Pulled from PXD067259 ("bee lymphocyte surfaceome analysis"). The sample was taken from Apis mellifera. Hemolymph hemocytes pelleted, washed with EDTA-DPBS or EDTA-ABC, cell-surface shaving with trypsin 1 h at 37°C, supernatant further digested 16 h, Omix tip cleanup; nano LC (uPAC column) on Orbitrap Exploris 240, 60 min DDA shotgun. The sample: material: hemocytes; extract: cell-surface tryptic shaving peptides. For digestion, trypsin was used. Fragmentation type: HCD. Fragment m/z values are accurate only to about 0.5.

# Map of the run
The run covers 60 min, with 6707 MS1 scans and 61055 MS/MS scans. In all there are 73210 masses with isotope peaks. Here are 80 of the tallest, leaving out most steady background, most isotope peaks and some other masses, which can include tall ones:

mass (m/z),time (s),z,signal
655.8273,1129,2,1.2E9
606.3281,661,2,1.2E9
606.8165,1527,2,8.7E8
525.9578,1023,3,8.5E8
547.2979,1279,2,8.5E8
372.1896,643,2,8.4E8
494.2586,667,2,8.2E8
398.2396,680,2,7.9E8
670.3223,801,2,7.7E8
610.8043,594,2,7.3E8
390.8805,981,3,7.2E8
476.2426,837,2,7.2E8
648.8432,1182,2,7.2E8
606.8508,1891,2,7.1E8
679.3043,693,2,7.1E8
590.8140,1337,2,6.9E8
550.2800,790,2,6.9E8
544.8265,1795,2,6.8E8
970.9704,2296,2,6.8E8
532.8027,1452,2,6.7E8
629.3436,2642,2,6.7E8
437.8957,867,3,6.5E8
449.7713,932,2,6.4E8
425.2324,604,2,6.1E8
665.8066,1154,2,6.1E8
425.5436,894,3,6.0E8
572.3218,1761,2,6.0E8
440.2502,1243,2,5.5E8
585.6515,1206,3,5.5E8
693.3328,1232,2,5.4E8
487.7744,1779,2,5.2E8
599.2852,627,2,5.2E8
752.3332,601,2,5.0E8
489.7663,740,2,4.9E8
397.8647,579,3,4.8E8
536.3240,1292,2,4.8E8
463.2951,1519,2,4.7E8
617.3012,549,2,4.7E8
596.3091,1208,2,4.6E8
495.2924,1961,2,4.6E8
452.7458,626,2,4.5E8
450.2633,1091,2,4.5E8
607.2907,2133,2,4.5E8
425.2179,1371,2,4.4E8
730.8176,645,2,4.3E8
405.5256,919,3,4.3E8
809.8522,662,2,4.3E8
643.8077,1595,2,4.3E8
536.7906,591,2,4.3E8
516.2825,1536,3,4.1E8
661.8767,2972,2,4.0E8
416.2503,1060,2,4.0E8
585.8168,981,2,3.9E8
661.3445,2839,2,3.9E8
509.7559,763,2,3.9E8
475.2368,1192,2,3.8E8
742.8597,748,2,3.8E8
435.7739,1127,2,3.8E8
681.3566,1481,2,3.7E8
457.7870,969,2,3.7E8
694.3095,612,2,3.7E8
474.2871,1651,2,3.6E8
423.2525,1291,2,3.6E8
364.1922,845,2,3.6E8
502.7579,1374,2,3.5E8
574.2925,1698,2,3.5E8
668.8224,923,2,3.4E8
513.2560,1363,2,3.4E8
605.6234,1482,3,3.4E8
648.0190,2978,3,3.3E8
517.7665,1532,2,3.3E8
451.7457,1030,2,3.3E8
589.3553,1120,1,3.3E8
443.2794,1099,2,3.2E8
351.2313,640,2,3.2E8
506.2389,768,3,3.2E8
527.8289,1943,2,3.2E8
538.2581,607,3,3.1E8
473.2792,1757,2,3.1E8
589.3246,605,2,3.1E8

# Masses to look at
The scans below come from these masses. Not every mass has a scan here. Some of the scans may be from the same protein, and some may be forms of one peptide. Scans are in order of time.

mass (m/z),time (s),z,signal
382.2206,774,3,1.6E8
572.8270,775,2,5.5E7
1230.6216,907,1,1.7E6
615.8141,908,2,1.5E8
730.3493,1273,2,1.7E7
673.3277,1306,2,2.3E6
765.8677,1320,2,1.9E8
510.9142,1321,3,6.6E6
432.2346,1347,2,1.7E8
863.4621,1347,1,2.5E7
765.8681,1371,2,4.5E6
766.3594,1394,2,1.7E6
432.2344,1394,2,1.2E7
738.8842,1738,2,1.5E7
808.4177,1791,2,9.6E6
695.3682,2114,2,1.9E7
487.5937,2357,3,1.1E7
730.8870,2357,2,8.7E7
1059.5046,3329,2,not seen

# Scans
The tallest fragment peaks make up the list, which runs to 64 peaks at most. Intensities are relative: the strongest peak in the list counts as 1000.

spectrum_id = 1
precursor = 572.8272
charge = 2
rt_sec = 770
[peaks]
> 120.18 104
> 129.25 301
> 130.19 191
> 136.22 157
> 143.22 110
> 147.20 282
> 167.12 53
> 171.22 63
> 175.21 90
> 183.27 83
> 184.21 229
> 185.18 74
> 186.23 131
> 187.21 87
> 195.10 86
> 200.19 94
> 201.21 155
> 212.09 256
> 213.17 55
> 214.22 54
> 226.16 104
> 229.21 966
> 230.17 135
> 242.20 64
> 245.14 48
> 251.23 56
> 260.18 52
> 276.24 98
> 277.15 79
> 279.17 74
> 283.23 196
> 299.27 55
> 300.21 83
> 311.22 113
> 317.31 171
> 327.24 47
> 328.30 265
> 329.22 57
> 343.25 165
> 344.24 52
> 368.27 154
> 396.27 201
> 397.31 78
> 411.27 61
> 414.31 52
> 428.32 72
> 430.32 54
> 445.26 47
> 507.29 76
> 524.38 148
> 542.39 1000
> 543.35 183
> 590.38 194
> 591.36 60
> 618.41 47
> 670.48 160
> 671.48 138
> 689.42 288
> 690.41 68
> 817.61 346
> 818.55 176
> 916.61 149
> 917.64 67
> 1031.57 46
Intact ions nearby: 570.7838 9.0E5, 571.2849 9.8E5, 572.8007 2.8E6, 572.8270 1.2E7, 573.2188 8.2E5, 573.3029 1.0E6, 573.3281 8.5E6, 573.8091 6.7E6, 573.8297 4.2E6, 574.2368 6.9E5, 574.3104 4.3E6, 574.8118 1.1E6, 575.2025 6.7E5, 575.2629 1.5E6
Candidate: NNVFKPQGIK
Assignment confidence: 0.99
Next best: nothing close
From: Odorant binding protein 14 precursor (Obp14, A0A8U0WQC3)
Matched peaks:
147.20  y1
260.18  y2
317.31  y3
445.26  y4
542.39  y5
670.48  y6
817.61  y7
916.61  y8
229.21  b2
328.30  b3
129.25  y1-H2O
242.20  y2-H2O
299.27  y3-H2O
428.32  y4-NH3
524.38  y5-H2O
212.09  b2-NH3
311.22  b3-NH3
201.21  a2
300.21  a3
120.18  immonium F
543.35  y5 13C
818.55  y7 13C
917.64  y8 13C

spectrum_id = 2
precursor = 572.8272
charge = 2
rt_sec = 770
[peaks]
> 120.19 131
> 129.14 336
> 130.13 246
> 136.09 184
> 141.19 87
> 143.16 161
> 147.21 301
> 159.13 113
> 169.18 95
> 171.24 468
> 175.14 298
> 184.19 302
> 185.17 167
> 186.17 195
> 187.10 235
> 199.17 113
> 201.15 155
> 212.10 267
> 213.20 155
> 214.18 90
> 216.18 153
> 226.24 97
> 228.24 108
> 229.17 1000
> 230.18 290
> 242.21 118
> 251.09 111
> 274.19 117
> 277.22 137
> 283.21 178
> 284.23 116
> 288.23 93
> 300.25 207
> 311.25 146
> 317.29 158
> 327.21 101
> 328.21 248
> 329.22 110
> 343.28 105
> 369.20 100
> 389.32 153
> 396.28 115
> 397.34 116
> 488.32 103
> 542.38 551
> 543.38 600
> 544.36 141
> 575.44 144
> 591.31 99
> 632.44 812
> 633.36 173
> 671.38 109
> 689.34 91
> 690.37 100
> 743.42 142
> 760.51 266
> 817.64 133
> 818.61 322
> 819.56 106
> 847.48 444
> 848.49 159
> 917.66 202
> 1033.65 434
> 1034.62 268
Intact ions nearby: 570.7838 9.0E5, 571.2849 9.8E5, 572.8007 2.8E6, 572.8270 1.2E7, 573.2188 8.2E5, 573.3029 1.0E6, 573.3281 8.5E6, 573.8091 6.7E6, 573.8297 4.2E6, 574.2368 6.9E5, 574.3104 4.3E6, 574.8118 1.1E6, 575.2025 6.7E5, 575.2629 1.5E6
The same precursor as scan 1 and at about the same time. Recurring here: that scan's b2, b3, y1, y3, y5 and y7.
Candidate: NNVFKPQGIK
Assignment confidence: 0.95
Next best: nothing close
From: Odorant binding protein 14 precursor (Obp14, A0A8U0WQC3)
Matched peaks:
147.21  y1
317.29  y3
542.38  y5
817.64  y7
229.17  b2
328.21  b3
129.14  y1-H2O
242.21  y2-H2O
212.10  b2-NH3
311.25  b3-NH3
201.15  a2
300.25  a3 or y3-NH3
120.19  immonium F

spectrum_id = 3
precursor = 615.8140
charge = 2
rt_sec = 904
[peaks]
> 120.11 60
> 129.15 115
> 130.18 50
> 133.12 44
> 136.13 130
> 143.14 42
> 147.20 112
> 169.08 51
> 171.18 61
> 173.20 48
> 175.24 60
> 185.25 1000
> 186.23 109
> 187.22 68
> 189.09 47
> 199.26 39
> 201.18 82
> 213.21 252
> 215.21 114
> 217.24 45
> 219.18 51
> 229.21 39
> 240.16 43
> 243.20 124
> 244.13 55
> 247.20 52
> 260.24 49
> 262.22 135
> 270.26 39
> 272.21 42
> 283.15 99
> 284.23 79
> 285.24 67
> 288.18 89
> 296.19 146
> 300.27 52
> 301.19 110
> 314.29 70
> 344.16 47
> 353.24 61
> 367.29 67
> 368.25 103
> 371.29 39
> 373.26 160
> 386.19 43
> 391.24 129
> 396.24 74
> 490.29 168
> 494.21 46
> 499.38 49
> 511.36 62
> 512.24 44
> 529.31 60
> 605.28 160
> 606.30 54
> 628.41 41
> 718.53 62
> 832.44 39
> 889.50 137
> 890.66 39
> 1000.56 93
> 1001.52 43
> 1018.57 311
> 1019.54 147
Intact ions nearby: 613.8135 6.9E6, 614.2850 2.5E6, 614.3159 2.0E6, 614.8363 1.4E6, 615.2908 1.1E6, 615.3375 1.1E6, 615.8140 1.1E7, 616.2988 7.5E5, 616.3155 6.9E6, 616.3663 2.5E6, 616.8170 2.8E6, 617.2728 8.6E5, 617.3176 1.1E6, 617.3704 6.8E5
Candidate: VIEGNIDVEDK
Assignment confidence: 0.99
Next best: nothing close
From: Odorant binding protein 14 precursor (Obp14, A0A8U0WQC3)
Matched peaks:
147.20  y1
262.22  y2
391.24  y3
490.29  y4
605.28  y5
718.53  y6
832.44  y7
889.50  y8
1018.57  y9
213.21  b2
129.15  y1-H2O
373.26  y3-H2O
1000.56  y9-H2O
185.25  a2
314.29  a3
371.29  a4
606.30  y5 13C
890.66  y8 13C
1019.54  y9 13C

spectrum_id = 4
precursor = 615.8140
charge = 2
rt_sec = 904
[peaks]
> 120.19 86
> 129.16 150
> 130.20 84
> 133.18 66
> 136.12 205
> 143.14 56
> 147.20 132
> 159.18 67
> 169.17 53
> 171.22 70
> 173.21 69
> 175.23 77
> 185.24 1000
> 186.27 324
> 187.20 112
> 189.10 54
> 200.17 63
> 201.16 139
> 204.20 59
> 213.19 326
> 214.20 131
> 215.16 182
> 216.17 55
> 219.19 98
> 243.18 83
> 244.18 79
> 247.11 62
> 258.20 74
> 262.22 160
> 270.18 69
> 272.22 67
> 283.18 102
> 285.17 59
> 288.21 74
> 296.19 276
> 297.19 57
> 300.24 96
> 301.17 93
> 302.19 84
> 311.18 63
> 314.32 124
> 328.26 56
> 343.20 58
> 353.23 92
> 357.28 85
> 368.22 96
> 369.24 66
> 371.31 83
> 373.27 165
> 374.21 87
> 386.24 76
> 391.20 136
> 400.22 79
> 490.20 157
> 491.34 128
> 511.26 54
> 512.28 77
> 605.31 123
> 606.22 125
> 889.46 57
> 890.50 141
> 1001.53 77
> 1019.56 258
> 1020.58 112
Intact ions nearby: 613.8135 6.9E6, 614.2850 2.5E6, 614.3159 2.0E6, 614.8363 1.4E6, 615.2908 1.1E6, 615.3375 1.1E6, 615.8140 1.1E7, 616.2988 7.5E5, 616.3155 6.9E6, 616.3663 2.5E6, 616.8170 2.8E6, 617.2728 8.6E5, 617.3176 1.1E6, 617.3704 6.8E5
Same precursor as scan 3 and at about the same time. Recurring here: scan 3's b2, y1, y2, y3, y4, y5 and y8.
Candidate: VIEGNIDVEDK
Assignment confidence: 0.99
Next best: nothing close
From: Odorant binding protein 14 precursor (Obp14, A0A8U0WQC3)
Matched peaks:
147.20  y1
262.22  y2
391.20  y3
490.20  y4
605.31  y5
889.46  y8
213.19  b2
129.16  y1-H2O
373.27  y3-H2O
1001.53  y9-NH3
185.24  a2
314.32  a3
371.31  a4

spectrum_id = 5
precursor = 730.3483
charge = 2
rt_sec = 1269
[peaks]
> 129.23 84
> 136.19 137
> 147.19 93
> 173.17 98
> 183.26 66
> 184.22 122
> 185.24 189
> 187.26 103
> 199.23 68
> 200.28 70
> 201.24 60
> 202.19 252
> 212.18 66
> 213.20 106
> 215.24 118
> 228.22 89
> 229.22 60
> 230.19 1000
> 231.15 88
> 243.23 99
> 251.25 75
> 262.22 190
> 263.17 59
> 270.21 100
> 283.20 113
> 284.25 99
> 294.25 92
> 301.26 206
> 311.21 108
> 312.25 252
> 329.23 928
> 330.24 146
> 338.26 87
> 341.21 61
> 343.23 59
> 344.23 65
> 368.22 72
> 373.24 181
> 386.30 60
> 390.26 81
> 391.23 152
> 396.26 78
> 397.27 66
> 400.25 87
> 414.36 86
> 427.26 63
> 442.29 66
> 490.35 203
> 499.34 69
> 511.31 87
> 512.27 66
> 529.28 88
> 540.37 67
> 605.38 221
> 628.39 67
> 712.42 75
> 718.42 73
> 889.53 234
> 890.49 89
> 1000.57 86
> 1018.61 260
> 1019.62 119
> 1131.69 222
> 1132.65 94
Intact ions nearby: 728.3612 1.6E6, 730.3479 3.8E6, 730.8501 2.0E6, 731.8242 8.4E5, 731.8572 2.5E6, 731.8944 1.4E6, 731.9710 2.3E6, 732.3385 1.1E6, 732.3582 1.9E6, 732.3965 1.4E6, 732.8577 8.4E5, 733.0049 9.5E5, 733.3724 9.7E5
Against scan 3, the neutral mass is about 229.07 Da heavier. The peaks in common include that scan's y1, y2, y3, y4, y5, y6, y8 and y9. Shifted by that mass: that scan's b2 to 442.29 (b4 here).
Candidate: NDVIEGNIDVEDK
Assignment confidence: 0.99
Next best: nothing close
From: Odorant binding protein 14 precursor (Obp14, A0A8U0WQC3)
Matched peaks:
147.19  y1
262.22  y2
391.23  y3
490.35  y4
605.38  y5
718.42  y6
889.53  y8
1018.61  y9
1131.69  y10
230.19  b2
329.23  b3
442.29  b4
628.39  b6
129.23  y1-H2O
373.24  y3-H2O
1000.57  y9-H2O
212.18  b2-H2O
213.20  b2-NH3
311.21  b3-H2O
312.25  b3-NH3
202.19  a2
301.26  a3
414.36  a4
890.49  y8 13C
1019.62  y9 13C
1132.65  y10 13C

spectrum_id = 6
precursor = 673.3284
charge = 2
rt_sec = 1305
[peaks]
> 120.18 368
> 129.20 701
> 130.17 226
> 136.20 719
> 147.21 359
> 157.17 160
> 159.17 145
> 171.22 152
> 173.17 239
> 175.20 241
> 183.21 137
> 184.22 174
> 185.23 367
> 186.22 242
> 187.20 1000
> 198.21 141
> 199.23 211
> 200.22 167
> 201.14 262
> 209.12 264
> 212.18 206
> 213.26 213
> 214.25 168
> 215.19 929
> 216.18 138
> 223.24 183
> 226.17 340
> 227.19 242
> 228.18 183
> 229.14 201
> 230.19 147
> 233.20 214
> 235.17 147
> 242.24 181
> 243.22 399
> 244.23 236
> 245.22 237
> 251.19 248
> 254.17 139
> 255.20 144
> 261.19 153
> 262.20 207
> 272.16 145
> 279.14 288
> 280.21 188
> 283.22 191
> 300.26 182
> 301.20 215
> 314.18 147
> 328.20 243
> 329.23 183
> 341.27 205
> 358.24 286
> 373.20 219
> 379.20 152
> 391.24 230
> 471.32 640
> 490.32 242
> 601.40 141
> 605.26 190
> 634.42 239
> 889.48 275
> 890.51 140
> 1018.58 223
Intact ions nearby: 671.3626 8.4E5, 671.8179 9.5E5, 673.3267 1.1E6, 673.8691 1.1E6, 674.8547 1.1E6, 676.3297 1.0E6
Relative to scan 5, the neutral mass is about 114.04 Da lighter. Recurring here: that scan's y1, y2, y3, y4, y5, y8 and y9. Moved by the same mass: that scan's b3 to 215.19 (b2 here), b4 to 328.20 (b3 here).
Candidate: DVIEGNIDVEDK
Assignment confidence: 0.99
Next best: nothing close
From: Odorant binding protein 14 precursor (Obp14, A0A8U0WQC3)
Matched peaks:
147.21  y1
262.20  y2
391.24  y3
490.32  y4
605.26  y5
889.48  y8
1018.58  y9
215.19  b2
328.20  b3
129.20  y1-H2O
245.22  y2-NH3
373.20  y3-H2O
187.20  a2
300.26  a3
890.51  y8 13C

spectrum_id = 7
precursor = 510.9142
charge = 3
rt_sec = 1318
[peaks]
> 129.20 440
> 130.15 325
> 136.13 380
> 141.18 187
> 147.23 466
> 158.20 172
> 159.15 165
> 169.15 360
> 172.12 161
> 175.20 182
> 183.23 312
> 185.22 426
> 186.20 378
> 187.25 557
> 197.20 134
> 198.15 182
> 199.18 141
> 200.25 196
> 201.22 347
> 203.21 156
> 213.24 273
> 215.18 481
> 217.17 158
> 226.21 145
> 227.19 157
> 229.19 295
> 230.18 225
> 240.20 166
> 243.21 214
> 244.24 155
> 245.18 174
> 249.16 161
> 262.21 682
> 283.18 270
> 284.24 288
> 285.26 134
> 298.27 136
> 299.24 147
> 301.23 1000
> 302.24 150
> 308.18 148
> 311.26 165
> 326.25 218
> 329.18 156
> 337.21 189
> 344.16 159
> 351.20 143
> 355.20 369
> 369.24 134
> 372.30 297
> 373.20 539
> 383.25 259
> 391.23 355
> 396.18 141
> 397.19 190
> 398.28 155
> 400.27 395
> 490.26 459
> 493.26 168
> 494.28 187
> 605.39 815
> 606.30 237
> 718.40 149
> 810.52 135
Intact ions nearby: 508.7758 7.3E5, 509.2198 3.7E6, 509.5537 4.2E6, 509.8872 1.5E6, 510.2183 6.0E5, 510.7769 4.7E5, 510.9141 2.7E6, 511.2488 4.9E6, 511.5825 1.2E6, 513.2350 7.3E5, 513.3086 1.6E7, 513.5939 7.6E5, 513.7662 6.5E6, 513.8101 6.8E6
Against scan 5, this peptide measures about 71.04 Da heavier. Recurring here: that scan's y1, y2, y3, y4, y5 and y6. Shifted by that mass: that scan's b2 to 301.23 (b3 here), b3 to 400.27 (b4 here).
Candidate: ANDVIEGNIDVEDK
Assignment confidence: 0.99
Next best: nothing close
From: Odorant binding protein 14 precursor (Obp14, A0A8U0WQC3)
Matched peaks:
147.23  y1
262.21  y2
391.23  y3
490.26  y4
605.39  y5
718.40  y6
301.23  b3
400.27  b4
129.20  y1-H2O
245.18  y2-NH3
169.15  b2-NH3
283.18  b3-H2O
383.25  b4-NH3
158.20  a2
372.30  a4
606.30  y5 13C

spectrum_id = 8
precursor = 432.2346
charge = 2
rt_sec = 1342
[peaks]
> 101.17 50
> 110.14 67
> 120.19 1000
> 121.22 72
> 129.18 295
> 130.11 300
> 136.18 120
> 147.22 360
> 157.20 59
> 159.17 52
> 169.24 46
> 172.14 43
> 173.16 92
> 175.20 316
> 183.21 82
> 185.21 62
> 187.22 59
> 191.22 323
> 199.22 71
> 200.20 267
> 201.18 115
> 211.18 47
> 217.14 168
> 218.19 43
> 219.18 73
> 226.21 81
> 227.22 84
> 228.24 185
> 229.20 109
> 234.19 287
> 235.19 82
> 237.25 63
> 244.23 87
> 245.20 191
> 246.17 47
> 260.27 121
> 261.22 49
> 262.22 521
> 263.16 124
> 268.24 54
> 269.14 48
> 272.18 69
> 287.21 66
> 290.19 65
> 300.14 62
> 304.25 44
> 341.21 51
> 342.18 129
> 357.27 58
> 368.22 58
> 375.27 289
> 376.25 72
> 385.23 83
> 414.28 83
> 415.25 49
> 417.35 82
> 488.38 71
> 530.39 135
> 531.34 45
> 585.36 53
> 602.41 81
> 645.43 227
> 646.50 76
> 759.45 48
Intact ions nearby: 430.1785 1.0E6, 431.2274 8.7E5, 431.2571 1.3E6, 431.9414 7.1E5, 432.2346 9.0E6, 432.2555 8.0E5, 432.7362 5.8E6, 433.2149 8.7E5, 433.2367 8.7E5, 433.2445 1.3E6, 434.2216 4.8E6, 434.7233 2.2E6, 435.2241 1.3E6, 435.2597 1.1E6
Candidate: NFNILDK
Assignment confidence: 0.99
Next best: nothing close
From: Odorant binding protein 14 precursor (Obp14, A0A8U0WQC3)
Matched peaks:
147.22  y1
375.27  y3
488.38  y4
129.18  y1-H2O
130.11  y1-NH3
357.27  y3-H2O
234.19  a2
244.23  b2-H2O or y2-H2O
245.20  b2-NH3 or y2-NH3
262.22  y2 or b2
602.41  y5 or b5
120.19  immonium F

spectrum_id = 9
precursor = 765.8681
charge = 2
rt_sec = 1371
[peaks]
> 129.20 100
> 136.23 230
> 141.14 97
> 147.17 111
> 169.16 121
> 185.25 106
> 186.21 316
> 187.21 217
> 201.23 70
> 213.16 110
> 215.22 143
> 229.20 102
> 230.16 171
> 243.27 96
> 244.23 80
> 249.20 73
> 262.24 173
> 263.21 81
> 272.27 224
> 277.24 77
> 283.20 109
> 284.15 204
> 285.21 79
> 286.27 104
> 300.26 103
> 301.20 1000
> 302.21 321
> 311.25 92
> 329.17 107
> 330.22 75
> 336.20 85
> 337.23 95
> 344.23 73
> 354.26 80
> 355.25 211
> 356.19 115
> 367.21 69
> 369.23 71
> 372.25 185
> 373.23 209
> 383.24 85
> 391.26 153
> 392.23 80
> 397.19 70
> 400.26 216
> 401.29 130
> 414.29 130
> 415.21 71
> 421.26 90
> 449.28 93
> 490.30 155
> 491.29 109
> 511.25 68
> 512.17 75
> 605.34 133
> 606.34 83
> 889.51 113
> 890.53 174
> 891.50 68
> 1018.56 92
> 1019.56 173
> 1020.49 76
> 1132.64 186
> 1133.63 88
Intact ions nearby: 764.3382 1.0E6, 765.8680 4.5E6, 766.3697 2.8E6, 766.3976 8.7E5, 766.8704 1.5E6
Same neutral mass as scan 7, at another charge. Shared peaks include scan 7's b3, b4, y1, y2, y3, y4 and y5.
Candidate: ANDVIEGNIDVEDK
Assignment confidence: 0.99
Next best: nothing close
From: Odorant binding protein 14 precursor (Obp14, A0A8U0WQC3)
Matched peaks:
147.17  y1
262.24  y2
391.26  y3
490.30  y4
605.34  y5
889.51  y8
1018.56  y9
186.21  b2
301.20  b3
400.26  b4
129.20  y1-H2O
373.23  y3-H2O
169.16  b2-NH3
283.20  b3-H2O
284.15  b3-NH3
383.24  b4-NH3
372.25  a4

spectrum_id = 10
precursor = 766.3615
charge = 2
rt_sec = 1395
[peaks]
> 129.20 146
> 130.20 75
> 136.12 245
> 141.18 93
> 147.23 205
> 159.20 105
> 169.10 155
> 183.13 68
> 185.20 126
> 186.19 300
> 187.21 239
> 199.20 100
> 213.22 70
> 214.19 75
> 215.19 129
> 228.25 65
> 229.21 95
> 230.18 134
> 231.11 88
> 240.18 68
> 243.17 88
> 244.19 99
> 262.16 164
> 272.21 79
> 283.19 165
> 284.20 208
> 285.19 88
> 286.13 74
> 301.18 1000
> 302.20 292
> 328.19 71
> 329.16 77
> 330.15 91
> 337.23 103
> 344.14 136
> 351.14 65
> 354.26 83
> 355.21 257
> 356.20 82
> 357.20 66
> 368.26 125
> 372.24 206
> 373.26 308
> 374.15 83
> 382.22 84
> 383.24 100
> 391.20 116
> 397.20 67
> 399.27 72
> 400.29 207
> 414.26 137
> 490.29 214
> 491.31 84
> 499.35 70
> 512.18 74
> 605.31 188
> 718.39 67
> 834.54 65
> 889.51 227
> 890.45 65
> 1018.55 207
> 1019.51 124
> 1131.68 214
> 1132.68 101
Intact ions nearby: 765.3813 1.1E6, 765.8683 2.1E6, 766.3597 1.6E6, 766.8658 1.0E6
Relative to scan 9, the neutral mass is about 0.99 Da heavier. Shared peaks include that scan's b2, b3, b4, y1, y2, y3, y4 and y5.
Candidate: ANDVIEGN[Deamidated]IDVEDK
Assignment confidence: 0.85
Next best: nothing close
From: Odorant binding protein 14 precursor (Obp14, A0A8U0WQC3)
Matched peaks:
147.23  y1
262.16  y2
391.20  y3
490.29  y4
605.31  y5
718.39  y6
1019.51  y9
186.19  b2
301.18  b3
400.29  b4
129.20  y1-H2O
244.19  y2-H2O
373.26  y3-H2O
169.10  b2-NH3
283.19  b3-H2O
284.20  b3-NH3
382.22  b4-H2O
383.24  b4-NH3
372.24  a4
374.15  y3-H2O 13C
491.31  y4 13C

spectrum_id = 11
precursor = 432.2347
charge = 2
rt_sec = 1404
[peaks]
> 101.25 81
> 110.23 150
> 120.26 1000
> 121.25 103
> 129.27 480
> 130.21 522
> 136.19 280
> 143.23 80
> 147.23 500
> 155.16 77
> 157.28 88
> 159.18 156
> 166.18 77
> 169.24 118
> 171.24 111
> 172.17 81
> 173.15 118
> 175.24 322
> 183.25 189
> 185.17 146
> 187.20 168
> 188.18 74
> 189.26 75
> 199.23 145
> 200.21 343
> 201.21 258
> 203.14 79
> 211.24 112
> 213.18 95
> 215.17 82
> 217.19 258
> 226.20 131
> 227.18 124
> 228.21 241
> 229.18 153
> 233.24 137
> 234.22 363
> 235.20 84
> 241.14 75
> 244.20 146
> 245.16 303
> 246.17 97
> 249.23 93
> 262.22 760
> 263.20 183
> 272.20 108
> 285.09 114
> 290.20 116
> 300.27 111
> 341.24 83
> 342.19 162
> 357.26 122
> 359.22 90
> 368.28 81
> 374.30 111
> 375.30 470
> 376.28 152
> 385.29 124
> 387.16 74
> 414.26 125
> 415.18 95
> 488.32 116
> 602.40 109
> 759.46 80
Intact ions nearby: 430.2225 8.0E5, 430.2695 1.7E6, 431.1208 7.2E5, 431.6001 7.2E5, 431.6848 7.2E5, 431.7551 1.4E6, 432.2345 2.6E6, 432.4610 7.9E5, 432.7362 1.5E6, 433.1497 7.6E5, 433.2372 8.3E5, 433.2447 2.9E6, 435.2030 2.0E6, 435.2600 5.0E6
Same precursor as scan 8. The peaks in common include that scan's y1, y3 and y4.
Candidate: NFNILDK
Assignment confidence: 0.98
Next best: nothing close
From: Odorant binding protein 14 precursor (Obp14, A0A8U0WQC3)
Matched peaks:
147.23  y1
375.30  y3
488.32  y4
376.28  b3
129.27  y1-H2O
130.21  y1-NH3
357.26  y3-H2O
359.22  b3-NH3
234.22  a2
244.20  b2-H2O or y2-H2O
262.22  y2 or b2
602.40  y5 or b5
120.26  immonium F

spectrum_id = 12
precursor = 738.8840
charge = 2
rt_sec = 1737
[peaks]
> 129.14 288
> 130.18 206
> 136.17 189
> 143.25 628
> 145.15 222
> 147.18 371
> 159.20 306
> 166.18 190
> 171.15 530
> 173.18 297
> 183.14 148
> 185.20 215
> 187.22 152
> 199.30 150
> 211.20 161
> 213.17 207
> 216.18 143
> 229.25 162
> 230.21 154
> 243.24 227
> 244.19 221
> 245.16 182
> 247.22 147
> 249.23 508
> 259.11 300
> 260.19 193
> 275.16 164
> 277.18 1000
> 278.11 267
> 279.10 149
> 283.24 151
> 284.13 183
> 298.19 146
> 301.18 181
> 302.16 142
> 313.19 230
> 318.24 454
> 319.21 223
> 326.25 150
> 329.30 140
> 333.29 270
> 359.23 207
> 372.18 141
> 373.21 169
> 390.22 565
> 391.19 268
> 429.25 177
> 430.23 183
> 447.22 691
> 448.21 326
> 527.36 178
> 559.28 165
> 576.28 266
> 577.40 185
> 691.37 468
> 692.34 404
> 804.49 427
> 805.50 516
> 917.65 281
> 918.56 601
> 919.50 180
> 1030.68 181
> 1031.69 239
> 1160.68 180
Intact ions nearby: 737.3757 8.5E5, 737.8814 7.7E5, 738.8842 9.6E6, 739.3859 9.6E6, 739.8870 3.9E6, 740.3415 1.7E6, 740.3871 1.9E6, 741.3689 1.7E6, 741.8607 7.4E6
Candidate: AVM[Oxidation]ELLIDENSVK
Assignment confidence: 0.99
Next best: nothing close
From: Odorant binding protein 14 precursor (Obp14, A0A8U0WQC3)
Matched peaks:
147.18  y1
333.29  y3
576.28  y5
691.37  y6
804.49  y7
917.65  y8
1030.68  y9
171.15  b2
318.24  b3
129.14  y1-H2O
229.25  y2-NH3
559.28  y5-NH3
429.25  b4-H2O
143.25  a2
430.23  y4-NH3 or b4-NH3
447.22  b4 or y4

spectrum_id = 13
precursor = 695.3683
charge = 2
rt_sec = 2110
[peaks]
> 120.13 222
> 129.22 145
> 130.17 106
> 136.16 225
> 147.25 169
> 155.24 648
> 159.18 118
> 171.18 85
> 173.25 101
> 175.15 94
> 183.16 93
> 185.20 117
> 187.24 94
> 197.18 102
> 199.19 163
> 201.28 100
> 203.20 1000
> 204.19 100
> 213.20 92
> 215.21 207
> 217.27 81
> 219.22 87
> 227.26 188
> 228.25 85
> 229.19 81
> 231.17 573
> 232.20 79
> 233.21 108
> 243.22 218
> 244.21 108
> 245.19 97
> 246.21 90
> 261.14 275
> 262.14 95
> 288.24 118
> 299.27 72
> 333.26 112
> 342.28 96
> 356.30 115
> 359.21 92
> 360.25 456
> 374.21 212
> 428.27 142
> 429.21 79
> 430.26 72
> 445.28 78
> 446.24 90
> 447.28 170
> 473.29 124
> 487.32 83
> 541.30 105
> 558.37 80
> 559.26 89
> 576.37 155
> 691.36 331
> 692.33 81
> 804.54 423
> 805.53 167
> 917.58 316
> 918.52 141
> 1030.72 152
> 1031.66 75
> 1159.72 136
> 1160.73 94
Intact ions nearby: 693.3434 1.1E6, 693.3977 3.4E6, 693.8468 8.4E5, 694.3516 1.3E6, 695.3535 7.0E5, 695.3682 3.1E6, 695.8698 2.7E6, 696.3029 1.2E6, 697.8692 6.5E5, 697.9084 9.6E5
Against scan 12, the neutral mass is about 87.03 Da lighter. Shared peaks include scan 12's y1, y3, y5, y6, y7, y8 and y9. Shifted by that mass: scan 12's b3 to 231.17 (b2 here).
Candidate: VMELLIDENSVK
Assignment confidence: 0.99
Next best: nothing close
From: Odorant binding protein 14 precursor (Obp14, A0A8U0WQC3)
Matched peaks:
147.25  y1
246.21  y2
333.26  y3
447.28  y4
576.37  y5
691.36  y6
804.54  y7
917.58  y8
1030.72  y9
1159.72  y10
231.17  b2
360.25  b3
473.29  b4
129.22  y1-H2O
213.20  b2-H2O
342.28  b3-H2O
203.20  a2
445.28  a4
558.37  a5 or y5-H2O
692.33  y6 13C
805.53  y7 13C
918.52  y8 13C
1031.66  y9 13C
1160.73  y10 13C

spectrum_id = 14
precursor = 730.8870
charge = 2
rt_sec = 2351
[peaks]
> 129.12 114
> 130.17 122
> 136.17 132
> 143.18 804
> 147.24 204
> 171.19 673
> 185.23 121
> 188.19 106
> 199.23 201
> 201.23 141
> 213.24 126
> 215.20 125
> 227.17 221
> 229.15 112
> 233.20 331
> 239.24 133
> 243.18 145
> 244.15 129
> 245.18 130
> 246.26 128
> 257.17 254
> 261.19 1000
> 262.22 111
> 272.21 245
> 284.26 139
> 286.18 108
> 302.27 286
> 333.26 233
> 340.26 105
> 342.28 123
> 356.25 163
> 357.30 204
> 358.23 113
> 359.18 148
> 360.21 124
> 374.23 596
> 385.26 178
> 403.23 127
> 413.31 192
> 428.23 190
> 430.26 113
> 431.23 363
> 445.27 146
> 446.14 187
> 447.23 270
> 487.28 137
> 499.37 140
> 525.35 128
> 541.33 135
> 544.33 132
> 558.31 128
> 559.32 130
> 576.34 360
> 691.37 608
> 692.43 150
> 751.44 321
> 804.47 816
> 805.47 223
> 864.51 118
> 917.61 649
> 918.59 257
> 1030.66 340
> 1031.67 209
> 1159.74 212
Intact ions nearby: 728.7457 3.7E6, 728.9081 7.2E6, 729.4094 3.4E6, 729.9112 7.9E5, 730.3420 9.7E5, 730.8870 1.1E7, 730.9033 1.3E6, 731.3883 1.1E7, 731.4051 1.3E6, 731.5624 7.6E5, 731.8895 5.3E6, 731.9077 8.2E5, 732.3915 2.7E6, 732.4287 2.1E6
Against scan 12, the neutral mass is about 15.99 Da lighter. The peaks in common include that scan's b2, y1, y3, y5, y6, y7, y8 and y9. Shifted by that mass: scan 12's b3 to 302.27.
Candidate: AVMELLIDENSVK
Assignment confidence: 0.99
Next best: nothing close
From: Odorant binding protein 14 precursor (Obp14, A0A8U0WQC3)
Matched peaks:
147.24  y1
246.26  y2
333.26  y3
447.23  y4
576.34  y5
691.37  y6
804.47  y7
917.61  y8
1030.66  y9
1159.74  y10
171.19  b2
302.27  b3
431.23  b4
544.33  b5
129.12  y1-H2O
130.17  y1-NH3
430.26  y4-NH3
558.31  y5-H2O
559.32  y5-NH3
284.26  b3-H2O
413.31  b4-H2O
143.18  a2
403.23  a4
692.43  y6 13C
805.47  y7 13C
918.59  y8 13C
1031.67  y9 13C

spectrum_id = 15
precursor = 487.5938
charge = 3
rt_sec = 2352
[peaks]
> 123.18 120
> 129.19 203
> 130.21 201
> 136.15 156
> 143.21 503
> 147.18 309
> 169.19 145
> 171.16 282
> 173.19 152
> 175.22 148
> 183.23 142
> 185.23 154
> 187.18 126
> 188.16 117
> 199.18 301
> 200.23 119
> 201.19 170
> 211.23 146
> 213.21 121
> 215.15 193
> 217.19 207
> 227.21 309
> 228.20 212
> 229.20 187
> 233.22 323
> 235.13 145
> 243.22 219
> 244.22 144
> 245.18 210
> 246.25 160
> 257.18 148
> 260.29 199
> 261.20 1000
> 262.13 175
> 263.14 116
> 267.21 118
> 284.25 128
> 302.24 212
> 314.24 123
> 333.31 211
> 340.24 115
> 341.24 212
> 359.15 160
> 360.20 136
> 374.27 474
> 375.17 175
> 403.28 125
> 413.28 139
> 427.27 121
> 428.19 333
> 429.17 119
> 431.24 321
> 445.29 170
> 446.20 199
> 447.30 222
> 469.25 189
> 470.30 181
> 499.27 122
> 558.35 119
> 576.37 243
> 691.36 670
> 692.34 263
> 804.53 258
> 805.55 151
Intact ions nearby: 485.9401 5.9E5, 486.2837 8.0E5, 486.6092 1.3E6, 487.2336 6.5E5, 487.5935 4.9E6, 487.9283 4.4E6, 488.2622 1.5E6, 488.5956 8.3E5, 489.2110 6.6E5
The same neutral mass as scan 14, at another charge and at about the same time. The peaks in common include scan 14's b4, y1, y2, y3, y4, y5, y6 and y7.
Candidate: AVMELLIDENSVK
Assignment confidence: 0.99
Next best: nothing close
From: Odorant binding protein 14 precursor (Obp14, A0A8U0WQC3)
Matched peaks:
147.18  y1
246.25  y2
333.31  y3
447.30  y4
576.37  y5
691.36  y6
804.53  y7
171.16  b2
302.24  b3
431.24  b4
129.19  y1-H2O
558.35  y5-H2O
413.28  b4-H2O
143.21  a2
692.34  y6 13C
805.55  y7 13C

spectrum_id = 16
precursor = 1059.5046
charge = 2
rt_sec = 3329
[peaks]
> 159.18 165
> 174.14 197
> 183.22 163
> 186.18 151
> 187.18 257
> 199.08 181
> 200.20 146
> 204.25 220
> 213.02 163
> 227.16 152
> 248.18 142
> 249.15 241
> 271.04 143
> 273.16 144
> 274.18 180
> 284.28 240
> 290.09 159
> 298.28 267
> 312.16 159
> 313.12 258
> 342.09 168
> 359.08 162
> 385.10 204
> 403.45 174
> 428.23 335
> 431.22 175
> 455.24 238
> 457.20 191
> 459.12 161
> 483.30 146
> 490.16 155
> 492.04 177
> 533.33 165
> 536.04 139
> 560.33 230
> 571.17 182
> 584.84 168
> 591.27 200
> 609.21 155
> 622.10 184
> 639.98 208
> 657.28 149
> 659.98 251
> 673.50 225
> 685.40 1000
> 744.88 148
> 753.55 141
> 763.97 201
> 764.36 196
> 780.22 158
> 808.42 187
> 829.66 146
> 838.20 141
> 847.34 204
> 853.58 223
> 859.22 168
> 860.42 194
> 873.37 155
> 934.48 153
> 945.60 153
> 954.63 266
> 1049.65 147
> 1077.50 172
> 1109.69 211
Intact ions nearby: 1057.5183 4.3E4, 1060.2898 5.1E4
Candidate: unidentified

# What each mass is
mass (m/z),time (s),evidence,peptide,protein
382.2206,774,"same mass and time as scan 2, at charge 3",NNVFKPQGIK,Obp14
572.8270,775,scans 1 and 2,NNVFKPQGIK,Obp14
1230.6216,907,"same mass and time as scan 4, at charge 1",VIEGNIDVEDK,Obp14
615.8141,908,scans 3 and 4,VIEGNIDVEDK,Obp14
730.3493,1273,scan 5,NDVIEGNIDVEDK,Obp14
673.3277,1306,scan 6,DVIEGNIDVEDK,Obp14
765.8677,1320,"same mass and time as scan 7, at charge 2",ANDVIEGNIDVEDK,Obp14
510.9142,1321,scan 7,ANDVIEGNIDVEDK,Obp14
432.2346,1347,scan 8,NFNILDK,Obp14
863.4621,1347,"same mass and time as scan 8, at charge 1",NFNILDK,Obp14
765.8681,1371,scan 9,ANDVIEGNIDVEDK,Obp14
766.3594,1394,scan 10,ANDVIEGN[Deamidated]IDVEDK,Obp14
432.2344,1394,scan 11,NFNILDK,Obp14
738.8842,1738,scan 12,AVM[Oxidation]ELLIDENSVK,Obp14
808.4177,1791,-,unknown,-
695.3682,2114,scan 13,VMELLIDENSVK,Obp14
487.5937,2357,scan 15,AVMELLIDENSVK,Obp14
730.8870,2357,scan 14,AVMELLIDENSVK,Obp14
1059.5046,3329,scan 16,unknown,-

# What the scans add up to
- Scans 1, 2, 3, 4, 5, 6, 7, 8, 9, 10, 11, 12, 13, 14 and 15: 8 peptides of Odorant binding protein 14 precursor (Obp14, A0A8U0WQC3). These scans cover residues 44-57 and 69-98 of its 135 residues.